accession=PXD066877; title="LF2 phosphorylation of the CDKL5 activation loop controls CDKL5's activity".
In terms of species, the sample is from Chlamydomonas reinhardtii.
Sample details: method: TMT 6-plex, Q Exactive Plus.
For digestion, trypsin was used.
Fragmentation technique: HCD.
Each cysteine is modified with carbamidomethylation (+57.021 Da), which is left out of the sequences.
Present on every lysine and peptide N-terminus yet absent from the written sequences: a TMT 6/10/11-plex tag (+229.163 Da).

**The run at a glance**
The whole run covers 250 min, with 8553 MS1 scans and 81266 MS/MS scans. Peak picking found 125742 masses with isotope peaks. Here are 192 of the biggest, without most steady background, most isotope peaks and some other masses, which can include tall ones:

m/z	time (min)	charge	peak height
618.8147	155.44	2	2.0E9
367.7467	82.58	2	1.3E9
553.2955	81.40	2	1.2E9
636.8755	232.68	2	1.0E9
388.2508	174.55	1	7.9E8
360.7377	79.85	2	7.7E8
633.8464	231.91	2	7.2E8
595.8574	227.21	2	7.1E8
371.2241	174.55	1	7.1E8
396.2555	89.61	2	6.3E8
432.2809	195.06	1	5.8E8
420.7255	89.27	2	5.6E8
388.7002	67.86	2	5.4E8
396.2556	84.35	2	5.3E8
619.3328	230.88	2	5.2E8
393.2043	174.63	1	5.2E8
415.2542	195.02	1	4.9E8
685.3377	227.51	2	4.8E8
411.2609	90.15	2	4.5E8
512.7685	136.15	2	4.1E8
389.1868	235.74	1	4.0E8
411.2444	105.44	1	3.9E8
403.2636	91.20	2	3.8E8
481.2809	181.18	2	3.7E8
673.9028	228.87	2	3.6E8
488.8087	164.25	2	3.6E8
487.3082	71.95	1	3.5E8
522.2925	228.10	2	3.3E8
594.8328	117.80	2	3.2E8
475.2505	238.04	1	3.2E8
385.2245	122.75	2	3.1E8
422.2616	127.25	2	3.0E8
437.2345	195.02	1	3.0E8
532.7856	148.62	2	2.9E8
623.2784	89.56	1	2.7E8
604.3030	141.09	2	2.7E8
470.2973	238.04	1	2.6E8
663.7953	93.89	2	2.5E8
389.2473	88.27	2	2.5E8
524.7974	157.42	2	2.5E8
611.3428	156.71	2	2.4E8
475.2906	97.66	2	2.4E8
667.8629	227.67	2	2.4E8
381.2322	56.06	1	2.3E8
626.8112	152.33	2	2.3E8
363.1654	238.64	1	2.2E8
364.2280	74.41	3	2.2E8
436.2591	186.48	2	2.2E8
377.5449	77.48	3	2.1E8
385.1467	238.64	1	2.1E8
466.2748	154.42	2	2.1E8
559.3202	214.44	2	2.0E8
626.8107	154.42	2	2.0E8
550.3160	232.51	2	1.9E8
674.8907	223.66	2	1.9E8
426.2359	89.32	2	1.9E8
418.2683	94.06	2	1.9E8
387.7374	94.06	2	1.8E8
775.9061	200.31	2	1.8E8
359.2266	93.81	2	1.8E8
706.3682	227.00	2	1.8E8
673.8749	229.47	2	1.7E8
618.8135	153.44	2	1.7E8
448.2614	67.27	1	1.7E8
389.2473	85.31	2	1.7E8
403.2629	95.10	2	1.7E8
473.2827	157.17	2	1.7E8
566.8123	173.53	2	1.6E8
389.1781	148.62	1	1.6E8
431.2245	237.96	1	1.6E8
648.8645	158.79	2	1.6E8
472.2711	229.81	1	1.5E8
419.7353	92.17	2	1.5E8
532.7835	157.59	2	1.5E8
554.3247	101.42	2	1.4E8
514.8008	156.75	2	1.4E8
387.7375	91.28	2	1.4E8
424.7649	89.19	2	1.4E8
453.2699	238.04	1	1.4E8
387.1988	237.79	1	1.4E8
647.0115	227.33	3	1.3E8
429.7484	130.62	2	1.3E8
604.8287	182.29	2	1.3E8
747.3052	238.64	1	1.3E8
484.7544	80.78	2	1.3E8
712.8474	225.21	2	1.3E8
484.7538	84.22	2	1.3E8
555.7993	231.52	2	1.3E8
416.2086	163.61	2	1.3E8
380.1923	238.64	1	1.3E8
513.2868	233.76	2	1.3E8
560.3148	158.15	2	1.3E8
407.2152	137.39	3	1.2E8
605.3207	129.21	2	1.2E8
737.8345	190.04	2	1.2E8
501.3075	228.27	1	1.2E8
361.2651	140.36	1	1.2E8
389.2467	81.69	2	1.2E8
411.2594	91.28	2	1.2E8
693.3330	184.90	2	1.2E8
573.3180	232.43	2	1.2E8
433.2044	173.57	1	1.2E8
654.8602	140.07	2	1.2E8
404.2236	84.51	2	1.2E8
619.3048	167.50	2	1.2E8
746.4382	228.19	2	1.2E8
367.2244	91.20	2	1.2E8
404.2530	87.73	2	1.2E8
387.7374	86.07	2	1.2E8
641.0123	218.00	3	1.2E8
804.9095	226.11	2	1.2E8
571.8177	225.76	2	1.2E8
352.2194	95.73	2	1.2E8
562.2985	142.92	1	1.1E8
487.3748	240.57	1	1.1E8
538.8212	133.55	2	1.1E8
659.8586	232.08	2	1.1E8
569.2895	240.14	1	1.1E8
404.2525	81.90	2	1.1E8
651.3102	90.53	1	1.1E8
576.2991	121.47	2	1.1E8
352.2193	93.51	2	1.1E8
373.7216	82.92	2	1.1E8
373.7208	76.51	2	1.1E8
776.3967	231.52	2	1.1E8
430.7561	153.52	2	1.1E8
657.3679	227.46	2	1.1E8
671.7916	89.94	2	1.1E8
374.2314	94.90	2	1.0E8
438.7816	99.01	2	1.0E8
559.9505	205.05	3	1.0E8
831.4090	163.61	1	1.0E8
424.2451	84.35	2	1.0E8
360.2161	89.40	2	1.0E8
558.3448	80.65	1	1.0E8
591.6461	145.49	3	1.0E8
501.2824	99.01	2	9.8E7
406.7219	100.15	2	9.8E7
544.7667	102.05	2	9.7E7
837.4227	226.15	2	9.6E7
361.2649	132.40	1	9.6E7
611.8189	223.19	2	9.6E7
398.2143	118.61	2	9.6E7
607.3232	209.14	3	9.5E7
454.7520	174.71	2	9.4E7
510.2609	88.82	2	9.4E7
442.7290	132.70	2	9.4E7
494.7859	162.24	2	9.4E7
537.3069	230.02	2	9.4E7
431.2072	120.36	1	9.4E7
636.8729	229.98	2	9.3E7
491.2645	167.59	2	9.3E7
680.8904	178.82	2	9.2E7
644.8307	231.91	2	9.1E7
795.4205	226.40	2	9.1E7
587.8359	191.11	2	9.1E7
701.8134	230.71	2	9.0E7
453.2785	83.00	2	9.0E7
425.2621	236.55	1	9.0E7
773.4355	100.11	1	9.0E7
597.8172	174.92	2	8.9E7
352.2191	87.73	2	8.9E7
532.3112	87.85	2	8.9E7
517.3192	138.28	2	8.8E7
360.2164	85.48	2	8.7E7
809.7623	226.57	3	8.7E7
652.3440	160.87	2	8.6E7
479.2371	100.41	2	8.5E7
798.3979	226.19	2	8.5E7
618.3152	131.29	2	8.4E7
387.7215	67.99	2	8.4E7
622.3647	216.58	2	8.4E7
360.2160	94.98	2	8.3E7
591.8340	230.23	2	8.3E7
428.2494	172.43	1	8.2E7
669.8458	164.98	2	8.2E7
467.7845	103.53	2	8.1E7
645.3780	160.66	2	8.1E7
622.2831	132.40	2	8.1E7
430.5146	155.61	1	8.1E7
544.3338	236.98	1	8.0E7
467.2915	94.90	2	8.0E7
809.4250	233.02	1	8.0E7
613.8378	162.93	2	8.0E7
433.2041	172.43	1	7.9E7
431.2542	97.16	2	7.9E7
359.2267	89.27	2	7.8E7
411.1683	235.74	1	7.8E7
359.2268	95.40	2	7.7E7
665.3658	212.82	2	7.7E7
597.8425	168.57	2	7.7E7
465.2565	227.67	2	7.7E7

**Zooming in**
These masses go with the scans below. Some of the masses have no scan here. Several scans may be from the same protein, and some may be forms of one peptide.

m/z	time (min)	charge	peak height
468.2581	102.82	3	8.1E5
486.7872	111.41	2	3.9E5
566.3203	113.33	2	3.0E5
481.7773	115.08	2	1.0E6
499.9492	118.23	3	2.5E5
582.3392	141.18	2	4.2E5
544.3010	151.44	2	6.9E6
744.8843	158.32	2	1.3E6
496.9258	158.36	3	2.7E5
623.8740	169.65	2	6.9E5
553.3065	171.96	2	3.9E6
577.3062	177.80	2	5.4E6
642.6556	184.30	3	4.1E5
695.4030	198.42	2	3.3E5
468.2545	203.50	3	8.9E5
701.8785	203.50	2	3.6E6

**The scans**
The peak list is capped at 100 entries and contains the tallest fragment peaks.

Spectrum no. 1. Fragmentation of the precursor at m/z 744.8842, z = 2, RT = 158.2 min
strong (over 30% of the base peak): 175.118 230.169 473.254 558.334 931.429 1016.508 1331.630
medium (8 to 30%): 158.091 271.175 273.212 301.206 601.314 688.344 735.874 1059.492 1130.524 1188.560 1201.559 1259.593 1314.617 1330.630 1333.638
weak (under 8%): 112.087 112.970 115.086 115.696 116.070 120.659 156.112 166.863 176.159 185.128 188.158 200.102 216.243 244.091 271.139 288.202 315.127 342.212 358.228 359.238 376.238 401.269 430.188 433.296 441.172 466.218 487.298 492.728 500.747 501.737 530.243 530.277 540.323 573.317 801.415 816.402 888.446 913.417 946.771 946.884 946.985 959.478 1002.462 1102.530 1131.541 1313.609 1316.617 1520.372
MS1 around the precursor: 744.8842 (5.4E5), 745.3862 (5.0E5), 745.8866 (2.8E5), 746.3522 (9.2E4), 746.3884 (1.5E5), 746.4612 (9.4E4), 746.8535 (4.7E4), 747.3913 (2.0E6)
Candidate: AGDGASQDAGAALR
Certainty: 0.99
Peak identities:
- 112.087: imm. R-17
- 158.091: y1-17
- 175.118: y1
- 185.128: internal AL
- 200.102: internal AGA
- 230.169: cleaved tag
- 244.091: internal QD
- 271.139: internal AGAA
- 271.175: y2-17
- 273.212: a1
- 288.202: y2
- 301.206: b1
- 315.127: internal QDA
- 342.212: y3-17
- 358.228: b2
- 359.238: y3
- 473.254: b3
- 487.298: y5
- 530.277: b4
- 558.334: y6
- 573.317: a5
- 601.314: b5
- 688.344: b6
- 735.874: precursor-18^2
- 801.415: y8
- 816.402: b7
- 888.446: y9
- 913.417: b8-18
- 931.429: b8
- 959.478: y10
- 1002.462: b9
- 1016.508: y11
- 1059.492: b10
- 1102.530: a11
- 1130.524: b11
- 1131.541: y12
- 1188.560: y13
- 1201.559: b12

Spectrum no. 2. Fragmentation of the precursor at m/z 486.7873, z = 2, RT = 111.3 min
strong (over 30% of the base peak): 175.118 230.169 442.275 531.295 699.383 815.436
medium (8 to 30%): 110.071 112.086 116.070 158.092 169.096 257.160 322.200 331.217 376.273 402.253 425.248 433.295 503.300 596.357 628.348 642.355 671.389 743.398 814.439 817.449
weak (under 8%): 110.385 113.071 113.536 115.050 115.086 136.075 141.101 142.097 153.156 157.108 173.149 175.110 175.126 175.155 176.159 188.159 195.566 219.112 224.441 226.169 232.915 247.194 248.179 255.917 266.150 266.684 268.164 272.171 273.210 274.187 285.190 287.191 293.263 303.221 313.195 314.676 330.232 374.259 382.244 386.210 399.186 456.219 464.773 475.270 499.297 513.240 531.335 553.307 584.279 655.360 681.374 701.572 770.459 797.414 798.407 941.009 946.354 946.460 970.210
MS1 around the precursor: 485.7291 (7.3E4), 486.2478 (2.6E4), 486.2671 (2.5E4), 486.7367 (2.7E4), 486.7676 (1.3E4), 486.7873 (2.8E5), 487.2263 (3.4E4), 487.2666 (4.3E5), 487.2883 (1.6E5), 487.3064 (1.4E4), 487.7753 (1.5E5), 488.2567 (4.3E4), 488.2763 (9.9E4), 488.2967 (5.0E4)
Candidate: TAEPAVR
Certainty: 0.98
Peak identities:
- 112.086: imm. R-17
- 141.101: internal PA-28
- 157.108: y1-18
- 158.092: y1-17
- 169.096: internal PA
- 175.118: y1
- 230.169: cleaved tag
- 257.160: y2-17
- 268.164: internal PAV
- 274.187: y2
- 303.221: a1
- 331.217: b1
- 374.259: a2
- 402.253: b2
- 425.248: y4-17
- 442.275: y4
- 503.300: a3
- 531.295: b3
- 553.307: y5-18
- 628.348: b4
- 642.355: y6
- 671.389: a5
- 681.374: b5-18
- 699.383: b5

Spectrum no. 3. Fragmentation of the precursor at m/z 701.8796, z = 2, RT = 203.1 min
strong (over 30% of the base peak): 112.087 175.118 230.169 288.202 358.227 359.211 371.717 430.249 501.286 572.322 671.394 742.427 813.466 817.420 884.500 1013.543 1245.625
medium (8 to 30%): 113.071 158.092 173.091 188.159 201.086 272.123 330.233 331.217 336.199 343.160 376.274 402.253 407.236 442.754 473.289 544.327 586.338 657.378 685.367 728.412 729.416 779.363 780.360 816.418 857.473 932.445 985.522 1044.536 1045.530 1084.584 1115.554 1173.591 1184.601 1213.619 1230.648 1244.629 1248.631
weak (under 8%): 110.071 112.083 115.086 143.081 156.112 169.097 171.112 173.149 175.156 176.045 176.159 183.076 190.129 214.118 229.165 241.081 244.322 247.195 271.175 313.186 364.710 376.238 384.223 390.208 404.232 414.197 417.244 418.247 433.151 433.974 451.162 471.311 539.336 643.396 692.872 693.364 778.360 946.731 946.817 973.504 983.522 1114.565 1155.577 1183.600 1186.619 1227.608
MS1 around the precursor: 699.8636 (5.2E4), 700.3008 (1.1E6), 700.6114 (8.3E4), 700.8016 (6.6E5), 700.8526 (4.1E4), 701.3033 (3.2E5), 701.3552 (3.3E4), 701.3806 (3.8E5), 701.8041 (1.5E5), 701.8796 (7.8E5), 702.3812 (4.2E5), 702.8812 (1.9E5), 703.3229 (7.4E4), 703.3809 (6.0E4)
Candidate: QLDAAQEELR via the M+1 peak
Certainty: 0.99
Peak identities:
- 112.087: imm. R-17
- 158.092: y1-17
- 175.118: y1
- 230.169: cleaved tag
- 271.175: y2-17
- 288.202: y2
- 330.233: a1
- 358.227: b1
- 417.244: y3
- 471.311: b2
- 586.338: b3
- 657.378: b4
- 692.872: precursor-17^2
- 728.412: b5
- 729.416: b5 iso1
- 816.418: y7
- 817.420: y7 iso1
- 1044.536: y9
- 1045.530: y9 iso1
- 1114.565: b8

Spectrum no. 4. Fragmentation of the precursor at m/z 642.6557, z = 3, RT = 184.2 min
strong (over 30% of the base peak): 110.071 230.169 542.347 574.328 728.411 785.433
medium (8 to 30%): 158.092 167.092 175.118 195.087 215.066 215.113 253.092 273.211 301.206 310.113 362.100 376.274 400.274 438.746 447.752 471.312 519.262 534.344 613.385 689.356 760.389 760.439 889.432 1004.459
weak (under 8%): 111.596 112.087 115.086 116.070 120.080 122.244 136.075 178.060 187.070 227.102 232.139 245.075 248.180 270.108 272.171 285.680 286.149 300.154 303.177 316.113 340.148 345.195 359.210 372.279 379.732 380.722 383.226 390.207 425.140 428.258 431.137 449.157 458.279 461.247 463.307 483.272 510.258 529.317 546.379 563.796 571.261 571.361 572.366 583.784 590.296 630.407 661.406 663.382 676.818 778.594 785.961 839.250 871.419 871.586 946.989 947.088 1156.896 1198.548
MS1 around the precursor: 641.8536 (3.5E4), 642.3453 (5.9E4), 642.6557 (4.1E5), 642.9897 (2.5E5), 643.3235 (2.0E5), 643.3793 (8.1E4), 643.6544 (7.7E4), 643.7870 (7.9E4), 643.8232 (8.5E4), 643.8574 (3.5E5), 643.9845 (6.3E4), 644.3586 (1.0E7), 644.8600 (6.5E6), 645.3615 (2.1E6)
Candidate: AVAAADGHDEADLASAGR
Certainty: 0.99
Peak identities:
- 110.071: imm. H
- 112.087: imm. R-17
- 158.092: y1-17
- 167.092: internal GH-28
- 175.118: y1
- 187.070: internal AD
- 195.087: internal GH
- 215.113: y2-17
- 230.169: cleaved tag
- 232.139: y2
- 245.075: internal DE
- 253.092: internal HD
- 273.211: a1
- 286.149: y3-17
- 300.154: internal ADL
- 301.206: b1
- 303.177: y3
- 310.113: internal DGH
- 316.113: internal DEA
- 372.279: a2
- 390.207: y4
- 400.274: b2
- 425.140: internal DGHD
- 431.137: internal DEAD
- 461.247: y5
- 471.312: b3
- 510.258: b9-18^2
- 519.262: b9^2
- 542.347: b4
- 571.261: y11^2
- 574.328: y6
- 583.784: b10^2
- 613.385: b5
- 676.818: b12^2
- 689.356: y7
- 728.411: b6
- 760.389: y8
- 785.433: b7
- 871.419: y9-18
- 889.432: y9
- 1004.459: y10
- 1198.548: y12

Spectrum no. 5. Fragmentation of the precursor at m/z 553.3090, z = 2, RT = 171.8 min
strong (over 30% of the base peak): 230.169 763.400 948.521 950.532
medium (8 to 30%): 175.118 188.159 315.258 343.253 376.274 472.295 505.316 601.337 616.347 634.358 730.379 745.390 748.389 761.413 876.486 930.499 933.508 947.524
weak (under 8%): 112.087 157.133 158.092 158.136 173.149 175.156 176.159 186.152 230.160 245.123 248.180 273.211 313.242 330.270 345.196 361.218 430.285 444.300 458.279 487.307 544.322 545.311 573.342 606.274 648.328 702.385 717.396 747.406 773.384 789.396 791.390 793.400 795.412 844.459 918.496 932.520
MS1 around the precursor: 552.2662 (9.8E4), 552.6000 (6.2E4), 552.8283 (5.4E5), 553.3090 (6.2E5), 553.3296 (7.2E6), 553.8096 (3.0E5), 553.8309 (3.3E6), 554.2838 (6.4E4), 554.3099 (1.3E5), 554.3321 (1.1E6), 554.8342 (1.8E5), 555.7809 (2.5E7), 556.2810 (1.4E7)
Candidate: DLSAEVSR
Certainty: 0.90
Peak identities:
- 112.087: imm. R-17
- 158.092: y1-17
- 175.118: y1
- 230.169: cleaved tag
- 245.123: y2-17
- 345.196: b1
- 361.218: y3
- 430.285: a2
- 458.279: b2
- 545.311: b3
- 616.347: b4
- 648.328: y6
- 717.396: a5
- 745.390: b5
- 761.413: y7
- 844.459: b6

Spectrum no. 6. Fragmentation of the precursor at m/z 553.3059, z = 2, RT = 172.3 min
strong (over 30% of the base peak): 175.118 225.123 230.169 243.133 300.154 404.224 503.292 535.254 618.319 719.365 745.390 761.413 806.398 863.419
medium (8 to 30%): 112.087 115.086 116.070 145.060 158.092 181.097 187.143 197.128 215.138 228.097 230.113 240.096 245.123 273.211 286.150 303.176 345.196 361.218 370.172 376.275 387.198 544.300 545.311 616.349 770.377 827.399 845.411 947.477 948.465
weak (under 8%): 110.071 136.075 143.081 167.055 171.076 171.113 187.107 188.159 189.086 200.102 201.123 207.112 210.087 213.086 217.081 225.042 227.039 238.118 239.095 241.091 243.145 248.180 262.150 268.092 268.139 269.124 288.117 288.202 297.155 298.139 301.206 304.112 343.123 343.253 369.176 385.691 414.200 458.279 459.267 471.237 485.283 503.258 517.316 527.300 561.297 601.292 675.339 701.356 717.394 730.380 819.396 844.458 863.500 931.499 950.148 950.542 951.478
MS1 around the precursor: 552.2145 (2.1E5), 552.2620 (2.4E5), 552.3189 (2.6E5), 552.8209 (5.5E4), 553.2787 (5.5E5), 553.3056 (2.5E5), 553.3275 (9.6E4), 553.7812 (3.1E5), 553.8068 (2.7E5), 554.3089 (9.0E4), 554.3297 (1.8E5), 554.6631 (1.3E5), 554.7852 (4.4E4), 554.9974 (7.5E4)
The same precursor as scan 5. The peaks in common include that scan's b2, b3, b4, b5, b6, y1, y3 and y7.
Candidate: DLSAEVSR
Certainty: 0.99
Peak identities:
- 112.087: imm. R-17
- 158.092: y1-17
- 175.118: y1
- 230.169: cleaved tag
- 245.123: y2-17
- 262.150: y2
- 288.117: internal SAE
- 300.154: internal AEV
- 345.196: b1
- 361.218: y3
- 458.279: b2
- 517.316: a3
- 527.300: b3-18
- 544.300: precursor-18^2
- 545.311: b3
- 561.297: y5
- 616.349: b4
- 717.394: a5
- 745.390: b5
- 761.413: y7
- 844.458: b6
- 931.499: b7

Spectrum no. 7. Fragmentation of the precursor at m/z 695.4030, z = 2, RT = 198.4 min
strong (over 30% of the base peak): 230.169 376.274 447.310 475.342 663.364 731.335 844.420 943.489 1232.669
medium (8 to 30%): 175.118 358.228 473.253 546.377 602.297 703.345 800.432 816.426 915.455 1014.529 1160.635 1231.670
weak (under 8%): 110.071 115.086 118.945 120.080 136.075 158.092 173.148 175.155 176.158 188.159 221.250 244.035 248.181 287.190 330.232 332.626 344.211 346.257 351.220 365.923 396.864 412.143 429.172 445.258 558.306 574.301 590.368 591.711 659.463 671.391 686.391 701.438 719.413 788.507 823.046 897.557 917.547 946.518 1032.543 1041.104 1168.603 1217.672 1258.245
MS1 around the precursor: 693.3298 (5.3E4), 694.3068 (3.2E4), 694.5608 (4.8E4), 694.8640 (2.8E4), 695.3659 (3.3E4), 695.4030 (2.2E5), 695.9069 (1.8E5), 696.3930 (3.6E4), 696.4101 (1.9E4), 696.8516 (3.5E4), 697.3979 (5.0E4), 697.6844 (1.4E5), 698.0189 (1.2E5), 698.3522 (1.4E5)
Candidate: GGEEEIVAK
Certainty: 0.99
Peak identities:
- 230.169: cleaved tag
- 287.190: b1
- 330.232: y4^2
- 344.211: b2
- 376.274: y1
- 445.258: a3
- 447.310: y2
- 473.253: b3
- 546.377: y3
- 574.301: a4
- 602.297: b4
- 659.463: y4
- 686.391: precursor-18^2
- 703.345: a5
- 731.335: b5
- 788.507: y5
- 816.426: a6
- 844.420: b6
- 917.547: y6
- 943.489: b7
- 1014.529: b8

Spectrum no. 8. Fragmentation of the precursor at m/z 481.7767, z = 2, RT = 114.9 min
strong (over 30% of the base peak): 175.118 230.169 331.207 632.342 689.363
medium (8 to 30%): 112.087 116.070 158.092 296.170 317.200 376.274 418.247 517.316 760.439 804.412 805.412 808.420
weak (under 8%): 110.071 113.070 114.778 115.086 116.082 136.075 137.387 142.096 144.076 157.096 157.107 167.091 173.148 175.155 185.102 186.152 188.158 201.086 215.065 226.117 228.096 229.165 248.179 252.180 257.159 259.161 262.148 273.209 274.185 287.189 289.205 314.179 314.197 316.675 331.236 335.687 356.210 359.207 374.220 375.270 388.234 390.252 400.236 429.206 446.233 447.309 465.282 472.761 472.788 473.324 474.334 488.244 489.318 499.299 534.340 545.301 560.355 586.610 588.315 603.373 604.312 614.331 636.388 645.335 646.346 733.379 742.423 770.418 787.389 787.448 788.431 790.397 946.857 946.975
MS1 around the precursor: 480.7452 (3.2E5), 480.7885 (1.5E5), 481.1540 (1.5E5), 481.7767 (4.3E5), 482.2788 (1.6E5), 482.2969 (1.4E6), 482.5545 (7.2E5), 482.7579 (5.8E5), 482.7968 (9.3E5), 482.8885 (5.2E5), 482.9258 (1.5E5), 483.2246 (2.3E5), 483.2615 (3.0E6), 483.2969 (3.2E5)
Candidate: STVDGVR
Certainty: 0.99
Peak identities:
- 112.087: imm. R-17
- 157.096: internal GV
- 157.107: y1-18
- 158.092: y1-17
- 175.118: y1
- 230.169: cleaved tag
- 257.159: y2-17
- 274.185: y2
- 289.205: a1
- 314.179: y3-17
- 317.200: b1
- 331.207: y3
- 390.252: a2
- 400.236: b2-18
- 418.247: b2
- 429.206: y4-17
- 446.233: y4
- 489.318: a3
- 517.316: b3
- 545.301: y5
- 614.331: b4-18
- 632.342: b4
- 646.346: y6
- 689.363: b5
- 760.439: a6
- 770.418: b6-18
- 788.431: b6

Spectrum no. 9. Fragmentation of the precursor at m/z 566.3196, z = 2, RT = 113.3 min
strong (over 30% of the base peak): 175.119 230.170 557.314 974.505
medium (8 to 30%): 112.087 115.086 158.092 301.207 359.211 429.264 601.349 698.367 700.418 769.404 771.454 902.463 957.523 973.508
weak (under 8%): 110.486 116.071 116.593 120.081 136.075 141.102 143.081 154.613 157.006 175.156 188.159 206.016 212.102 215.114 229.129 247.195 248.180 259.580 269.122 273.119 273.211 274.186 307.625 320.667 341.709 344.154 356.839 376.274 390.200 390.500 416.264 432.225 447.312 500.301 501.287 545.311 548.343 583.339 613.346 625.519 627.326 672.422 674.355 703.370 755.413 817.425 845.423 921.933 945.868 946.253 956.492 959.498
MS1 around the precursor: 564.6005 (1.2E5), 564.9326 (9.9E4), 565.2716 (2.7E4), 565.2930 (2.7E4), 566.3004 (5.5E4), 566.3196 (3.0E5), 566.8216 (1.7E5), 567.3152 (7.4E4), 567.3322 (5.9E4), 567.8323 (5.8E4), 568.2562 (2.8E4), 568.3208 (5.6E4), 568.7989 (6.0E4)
Candidate: AQATVAADR
Certainty: 0.85
Peak identities:
- 112.087: imm. R-17
- 115.086: internal AA-28
- 143.081: internal AA
- 158.092: y1-17
- 175.119: y1
- 230.170: cleaved tag
- 273.119: y2-17
- 273.211: a1
- 301.207: b1
- 344.154: y3-17
- 429.264: b2
- 500.301: b3
- 557.314: precursor-18^2
- 583.339: b4-18
- 601.349: b4
- 672.422: a5
- 700.418: b5
- 703.370: y7
- 771.454: b6
- 957.523: b8

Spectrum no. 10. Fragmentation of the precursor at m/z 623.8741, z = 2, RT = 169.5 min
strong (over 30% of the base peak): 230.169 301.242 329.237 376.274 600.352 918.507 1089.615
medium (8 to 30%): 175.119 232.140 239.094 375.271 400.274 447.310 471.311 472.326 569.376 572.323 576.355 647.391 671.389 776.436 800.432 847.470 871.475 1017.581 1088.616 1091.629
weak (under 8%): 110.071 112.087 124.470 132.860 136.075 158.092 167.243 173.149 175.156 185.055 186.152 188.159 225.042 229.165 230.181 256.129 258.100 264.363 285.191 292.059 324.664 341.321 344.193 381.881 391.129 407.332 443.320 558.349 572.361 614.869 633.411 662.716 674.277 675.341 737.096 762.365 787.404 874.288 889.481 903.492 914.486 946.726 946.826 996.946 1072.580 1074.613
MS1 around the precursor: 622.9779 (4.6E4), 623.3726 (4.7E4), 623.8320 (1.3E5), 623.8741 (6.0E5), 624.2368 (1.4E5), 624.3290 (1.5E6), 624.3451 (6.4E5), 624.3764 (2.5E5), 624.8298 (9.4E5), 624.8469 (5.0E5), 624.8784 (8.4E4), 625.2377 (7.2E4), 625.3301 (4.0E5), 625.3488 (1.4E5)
Candidate: VAAEAEAK
Certainty: 0.99
Peak identities:
- 230.169: cleaved tag
- 301.242: a1
- 329.237: b1
- 376.274: y1
- 400.274: b2
- 443.320: a3
- 447.310: y2
- 471.311: b3
- 558.349: y3-18
- 572.361: a4
- 576.355: y3
- 600.352: b4
- 614.869: precursor-18^2
- 647.391: y4
- 671.389: b5
- 776.436: y5
- 800.432: b6
- 847.470: y6
- 871.475: b7
- 918.507: y7

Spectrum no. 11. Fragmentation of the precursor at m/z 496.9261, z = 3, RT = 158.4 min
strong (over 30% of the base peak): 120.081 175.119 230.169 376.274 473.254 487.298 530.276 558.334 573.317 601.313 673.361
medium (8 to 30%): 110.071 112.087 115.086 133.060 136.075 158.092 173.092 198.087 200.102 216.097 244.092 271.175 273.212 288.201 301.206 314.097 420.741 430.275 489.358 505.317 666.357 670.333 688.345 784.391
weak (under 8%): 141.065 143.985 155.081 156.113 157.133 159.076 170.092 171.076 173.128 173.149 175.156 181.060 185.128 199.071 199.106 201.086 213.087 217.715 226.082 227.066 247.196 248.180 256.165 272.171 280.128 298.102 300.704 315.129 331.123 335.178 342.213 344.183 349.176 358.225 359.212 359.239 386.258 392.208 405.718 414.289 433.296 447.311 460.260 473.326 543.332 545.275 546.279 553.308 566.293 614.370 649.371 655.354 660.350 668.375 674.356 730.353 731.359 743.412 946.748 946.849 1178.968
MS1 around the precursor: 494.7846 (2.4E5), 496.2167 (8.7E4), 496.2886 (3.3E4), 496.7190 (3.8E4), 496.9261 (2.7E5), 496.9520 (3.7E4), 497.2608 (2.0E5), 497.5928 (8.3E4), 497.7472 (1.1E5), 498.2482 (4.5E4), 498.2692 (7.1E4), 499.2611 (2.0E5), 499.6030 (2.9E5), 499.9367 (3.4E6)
The same neutral mass as scan 1, at another charge and at about the same time. Shared peaks include scan 1's b4, b5, b6, y1, y2, y3, y5 and y6.
Candidate: AGDGASQDAGAALR
Certainty: 0.99
Peak identities:
- 112.087: imm. R-17
- 141.065: internal AS-18
- 157.133: internal AL-28
- 158.092: y1-17
- 159.076: internal AS
- 175.119: y1
- 185.128: internal AL
- 198.087: internal SQ-18
- 200.102: internal AGA
- 216.097: internal SQ
- 230.169: cleaved tag
- 244.092: internal QD
- 256.165: internal AAL
- 271.175: y2-17
- 273.212: a1
- 288.201: y2
- 301.206: b1
- 315.129: internal QDA
- 331.123: internal SQD
- 342.213: y3-17
- 358.225: b2
- 359.239: y3
- 392.208: y8-18^2
- 430.275: y4
- 473.254: b3
- 487.298: y5
- 530.276: b4
- 558.334: y6
- 573.317: a5
- 601.313: b5
- 655.354: y7-18
- 660.350: a6
- 670.333: b6-18
- 673.361: y7
- 688.345: b6
- 784.391: y8-17

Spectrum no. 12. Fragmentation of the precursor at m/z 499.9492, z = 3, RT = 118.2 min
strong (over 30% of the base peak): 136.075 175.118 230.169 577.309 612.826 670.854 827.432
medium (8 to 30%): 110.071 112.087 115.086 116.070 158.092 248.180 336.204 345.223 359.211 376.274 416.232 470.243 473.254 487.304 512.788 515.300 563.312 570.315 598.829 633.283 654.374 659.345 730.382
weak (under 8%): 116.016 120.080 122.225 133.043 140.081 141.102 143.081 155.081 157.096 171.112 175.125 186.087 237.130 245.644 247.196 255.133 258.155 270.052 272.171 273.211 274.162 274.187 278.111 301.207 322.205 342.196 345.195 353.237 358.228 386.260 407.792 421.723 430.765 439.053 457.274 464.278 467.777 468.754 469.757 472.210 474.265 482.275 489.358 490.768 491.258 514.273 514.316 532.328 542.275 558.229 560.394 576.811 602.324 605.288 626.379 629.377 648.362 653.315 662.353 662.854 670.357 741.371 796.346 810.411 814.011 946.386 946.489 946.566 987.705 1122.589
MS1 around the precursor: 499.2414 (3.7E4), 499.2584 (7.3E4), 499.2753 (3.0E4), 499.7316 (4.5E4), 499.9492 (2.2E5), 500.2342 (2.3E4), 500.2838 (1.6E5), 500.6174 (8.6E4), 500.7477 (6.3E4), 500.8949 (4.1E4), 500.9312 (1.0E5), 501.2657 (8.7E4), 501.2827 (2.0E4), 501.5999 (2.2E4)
Candidate: EGVRPAGQEAVR
Certainty: 0.99
Peak identities:
- 112.087: imm. R-17
- 157.096: internal GV
- 158.092: y1-17
- 171.112: internal AV
- 175.118: y1
- 186.087: internal GQ
- 230.169: cleaved tag
- 274.187: y2
- 336.204: b4^2
- 345.223: y3
- 359.211: b1
- 416.232: b2
- 474.265: y4
- 487.304: a3
- 512.788: b8^2
- 515.300: b3
- 570.315: y11^2
- 577.309: b9^2
- 602.324: y5
- 612.826: b10^2
- 654.374: b4-17
- 659.345: y6
- 730.382: y7
- 810.411: y8-17
- 827.432: y8
- 1122.589: y11-17

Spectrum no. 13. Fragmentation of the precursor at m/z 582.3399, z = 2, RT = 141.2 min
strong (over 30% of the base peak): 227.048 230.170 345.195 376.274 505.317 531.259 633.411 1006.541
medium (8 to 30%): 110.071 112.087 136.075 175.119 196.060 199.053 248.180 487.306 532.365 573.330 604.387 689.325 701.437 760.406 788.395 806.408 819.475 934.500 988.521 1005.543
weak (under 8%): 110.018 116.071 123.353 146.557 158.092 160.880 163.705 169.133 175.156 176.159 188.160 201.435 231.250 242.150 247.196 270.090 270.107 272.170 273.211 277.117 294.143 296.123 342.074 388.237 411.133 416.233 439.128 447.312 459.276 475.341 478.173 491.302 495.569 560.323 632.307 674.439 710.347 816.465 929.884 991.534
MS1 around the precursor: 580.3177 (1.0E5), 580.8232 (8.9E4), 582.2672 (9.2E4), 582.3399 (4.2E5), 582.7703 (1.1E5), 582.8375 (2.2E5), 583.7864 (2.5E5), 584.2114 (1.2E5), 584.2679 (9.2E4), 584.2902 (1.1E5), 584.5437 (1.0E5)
Candidate: DADTGVK
Certainty: 0.99
Peak identities:
- 230.170: cleaved tag
- 345.195: b1
- 376.274: y1
- 388.237: a2
- 416.233: b2
- 475.341: y2
- 531.259: b3
- 532.365: y3
- 573.330: precursor-18^2
- 632.307: b4
- 633.411: y4
- 689.325: b5
- 760.406: a6
- 788.395: b6
- 819.475: y6

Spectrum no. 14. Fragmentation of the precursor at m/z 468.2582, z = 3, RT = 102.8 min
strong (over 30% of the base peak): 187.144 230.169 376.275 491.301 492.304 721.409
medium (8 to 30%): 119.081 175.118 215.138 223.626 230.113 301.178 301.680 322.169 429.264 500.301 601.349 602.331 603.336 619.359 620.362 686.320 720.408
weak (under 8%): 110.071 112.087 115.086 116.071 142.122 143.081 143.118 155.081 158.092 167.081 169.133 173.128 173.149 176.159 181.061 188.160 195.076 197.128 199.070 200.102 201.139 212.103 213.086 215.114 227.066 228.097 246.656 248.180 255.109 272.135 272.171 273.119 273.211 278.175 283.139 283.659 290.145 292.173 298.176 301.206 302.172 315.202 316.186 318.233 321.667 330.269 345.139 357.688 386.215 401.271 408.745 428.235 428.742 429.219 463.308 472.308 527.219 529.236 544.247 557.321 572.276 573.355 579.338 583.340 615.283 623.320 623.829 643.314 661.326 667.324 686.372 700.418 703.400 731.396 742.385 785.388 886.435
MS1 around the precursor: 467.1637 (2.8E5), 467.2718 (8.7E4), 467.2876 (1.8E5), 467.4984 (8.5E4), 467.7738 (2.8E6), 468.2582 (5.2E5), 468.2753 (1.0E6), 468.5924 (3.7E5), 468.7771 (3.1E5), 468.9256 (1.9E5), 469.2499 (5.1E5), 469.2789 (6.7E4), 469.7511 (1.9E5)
Against scan 9, the neutral mass is about 271.13 Da heavier. Shared peaks include scan 9's b1, b2, b3, b4, b5 and y1.
Candidate: AQATVAADRDR
Certainty: 0.99
Peak identities:
- 112.087: imm. R-17
- 158.092: y1-17
- 175.118: y1
- 215.114: y3-17^2
- 223.626: y3^2
- 230.169: cleaved tag
- 272.135: y2-18
- 273.119: y2-17
- 273.211: a1
- 290.145: y2
- 301.206: b1
- 401.271: a2
- 428.235: y3-18
- 429.219: y3-17
- 429.264: b2
- 472.308: a3
- 500.301: b3
- 544.247: y4-17
- 573.355: a4
- 583.340: b4-18
- 601.349: b4
- 615.283: y5-17
- 686.320: y6-17
- 700.418: b5
- 785.388: y7-17
- 886.435: y8-17

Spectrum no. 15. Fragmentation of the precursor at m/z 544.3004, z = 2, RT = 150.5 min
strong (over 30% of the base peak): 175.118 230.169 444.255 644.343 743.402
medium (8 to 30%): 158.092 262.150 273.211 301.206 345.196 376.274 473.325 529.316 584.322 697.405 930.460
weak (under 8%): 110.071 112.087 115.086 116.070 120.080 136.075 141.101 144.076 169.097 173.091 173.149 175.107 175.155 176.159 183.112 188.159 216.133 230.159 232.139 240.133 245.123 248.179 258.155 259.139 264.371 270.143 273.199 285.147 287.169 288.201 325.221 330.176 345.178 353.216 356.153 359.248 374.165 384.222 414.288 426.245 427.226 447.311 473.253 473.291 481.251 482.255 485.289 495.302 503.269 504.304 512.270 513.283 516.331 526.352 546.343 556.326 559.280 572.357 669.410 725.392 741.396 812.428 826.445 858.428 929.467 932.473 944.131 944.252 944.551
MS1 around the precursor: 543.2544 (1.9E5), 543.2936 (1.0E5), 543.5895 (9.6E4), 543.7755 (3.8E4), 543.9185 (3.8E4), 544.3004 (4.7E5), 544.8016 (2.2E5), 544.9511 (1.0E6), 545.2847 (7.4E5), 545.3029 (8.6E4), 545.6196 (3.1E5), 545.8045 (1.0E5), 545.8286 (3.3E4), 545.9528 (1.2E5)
Candidate: ALDDPATR
Certainty: 0.95
Peak identities:
- 112.087: imm. R-17
- 141.101: internal PA-28
- 158.092: y1-17
- 169.097: internal PA
- 173.091: internal AT
- 175.118: y1
- 230.169: cleaved tag
- 258.155: y2-18
- 259.139: y2-17
- 270.143: internal PAT
- 273.211: a1
- 301.206: b1
- 330.176: y3-17
- 414.288: b2
- 426.245: y4-18
- 427.226: y4-17
- 444.255: y4
- 529.316: b3
- 559.280: y5
- 644.343: b4
- 741.396: b5
- 812.428: b6
Probably mixed in: DPAAIESR [z=2] - y2 262.150, b3 513.283, b4 584.322, b5 697.405, y7 743.402, b6 826.445

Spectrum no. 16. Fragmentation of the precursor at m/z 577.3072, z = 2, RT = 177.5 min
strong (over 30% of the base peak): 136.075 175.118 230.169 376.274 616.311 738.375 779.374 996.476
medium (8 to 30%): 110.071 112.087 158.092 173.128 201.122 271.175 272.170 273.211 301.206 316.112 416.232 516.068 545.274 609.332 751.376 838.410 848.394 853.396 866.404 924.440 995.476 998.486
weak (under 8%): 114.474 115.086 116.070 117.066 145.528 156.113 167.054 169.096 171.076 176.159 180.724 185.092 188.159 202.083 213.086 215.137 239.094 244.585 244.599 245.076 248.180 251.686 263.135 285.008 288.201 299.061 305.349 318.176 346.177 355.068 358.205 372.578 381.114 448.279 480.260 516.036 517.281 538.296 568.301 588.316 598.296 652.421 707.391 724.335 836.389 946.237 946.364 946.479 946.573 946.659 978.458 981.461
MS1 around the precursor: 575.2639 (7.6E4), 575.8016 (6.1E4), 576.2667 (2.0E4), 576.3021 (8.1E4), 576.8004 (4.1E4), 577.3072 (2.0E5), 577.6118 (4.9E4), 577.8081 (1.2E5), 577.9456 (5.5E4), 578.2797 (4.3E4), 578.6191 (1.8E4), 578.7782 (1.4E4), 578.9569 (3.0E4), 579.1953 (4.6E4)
Candidate: ADEAYSIR
Certainty: 0.99
Peak identities:
- 112.087: imm. R-17
- 136.075: imm. Y
- 158.092: y1-17
- 173.128: internal SI-28
- 175.118: y1
- 201.122: internal SI
- 230.169: cleaved tag
- 245.076: internal DE
- 271.175: y2-17
- 273.211: a1
- 288.201: y2
- 301.206: b1
- 316.112: internal DEA
- 358.205: y3-17
- 416.232: b2
- 517.281: a3
- 538.296: y4
- 545.274: b3
- 568.301: precursor-18^2
- 588.316: a4
- 598.296: b4-18
- 609.332: y5
- 616.311: b4
- 738.375: y6
- 751.376: a5
- 779.374: b5
- 838.410: a6
- 848.394: b6-18
- 853.396: y7
- 866.404: b6

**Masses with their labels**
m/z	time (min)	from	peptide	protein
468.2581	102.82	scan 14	AQATVAADRDR	NACHT domain-containing protein (A0A2K3DVT0)
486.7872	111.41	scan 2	TAEPAVR	TOG domain-containing protein (A0A2K3E5R0)
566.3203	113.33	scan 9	AQATVAADR	NACHT domain-containing protein (A0A2K3DVT0)
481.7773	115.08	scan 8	STVDGVR	Ion transport domain-containing protein (A0A2K3DP89)
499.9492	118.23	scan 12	EGVRPAGQEAVR	TOG domain-containing protein (A0A2K3E5R0)
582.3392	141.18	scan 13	DADTGVK	TOG domain-containing protein (A0A2K3E5R0)
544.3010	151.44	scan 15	ALDDPATR	TOG domain-containing protein (A0A2K3E5R0)
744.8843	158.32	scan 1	AGDGASQDAGAALR	NACHT domain-containing protein (A0A2K3DVT0)
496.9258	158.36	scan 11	AGDGASQDAGAALR	NACHT domain-containing protein (A0A2K3DVT0)
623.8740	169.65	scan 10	VAAEAEAK	Ion transport domain-containing protein (A0A2K3DP89)
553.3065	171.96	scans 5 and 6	DLSAEVSR	Uncharacterized protein (A0A2K3DGG9)
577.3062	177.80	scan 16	ADEAYSIR	Uncharacterized protein (A0A2K3DGG9)
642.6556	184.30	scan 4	AVAAADGHDEADLASAGR	TOG domain-containing protein (A0A2K3E5R0)
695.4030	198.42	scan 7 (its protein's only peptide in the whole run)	GGEEEIVAK	H(+)-exporting diphosphatase (A8J0B0) (rests on one peptide)
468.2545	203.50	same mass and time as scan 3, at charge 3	QLDAAQEELR via the M+1 peak	Uncharacterized protein (A0A2K3DGG9)
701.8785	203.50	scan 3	QLDAAQEELR via the M+1 peak	Uncharacterized protein (A0A2K3DGG9)

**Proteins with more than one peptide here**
- Scans 1, 9, 11 and 14: 3 peptides of NACHT domain-containing protein (CHLRE_03g152550v5, A0A2K3DVT0). These scans cover residues 252-262 and 407-420 of its 2162 residues.
- Scans 2, 4, 12, 13 and 15: 5 peptides of TOG domain-containing protein (CHLRE_01g015600v5, A0A2K3E5R0). These scans cover residues 304-315, 2131-2148, 2177-2184, 2422-2428 and 2549-2555 of its 2709 residues.
- Scans 3, 5, 6 and 16: 3 peptides of Uncharacterized protein (CHLRE_08g361200v5, A0A2K3DGG9). These scans cover residues 122-129, 262-269 and 504-513 of its 608 residues.
- Scans 8 and 10: 2 peptides of Ion transport domain-containing protein (CHLRE_06g278226v5, A0A2K3DP89). These scans cover residues 638-645 and 1454-1460 of its 1772 residues.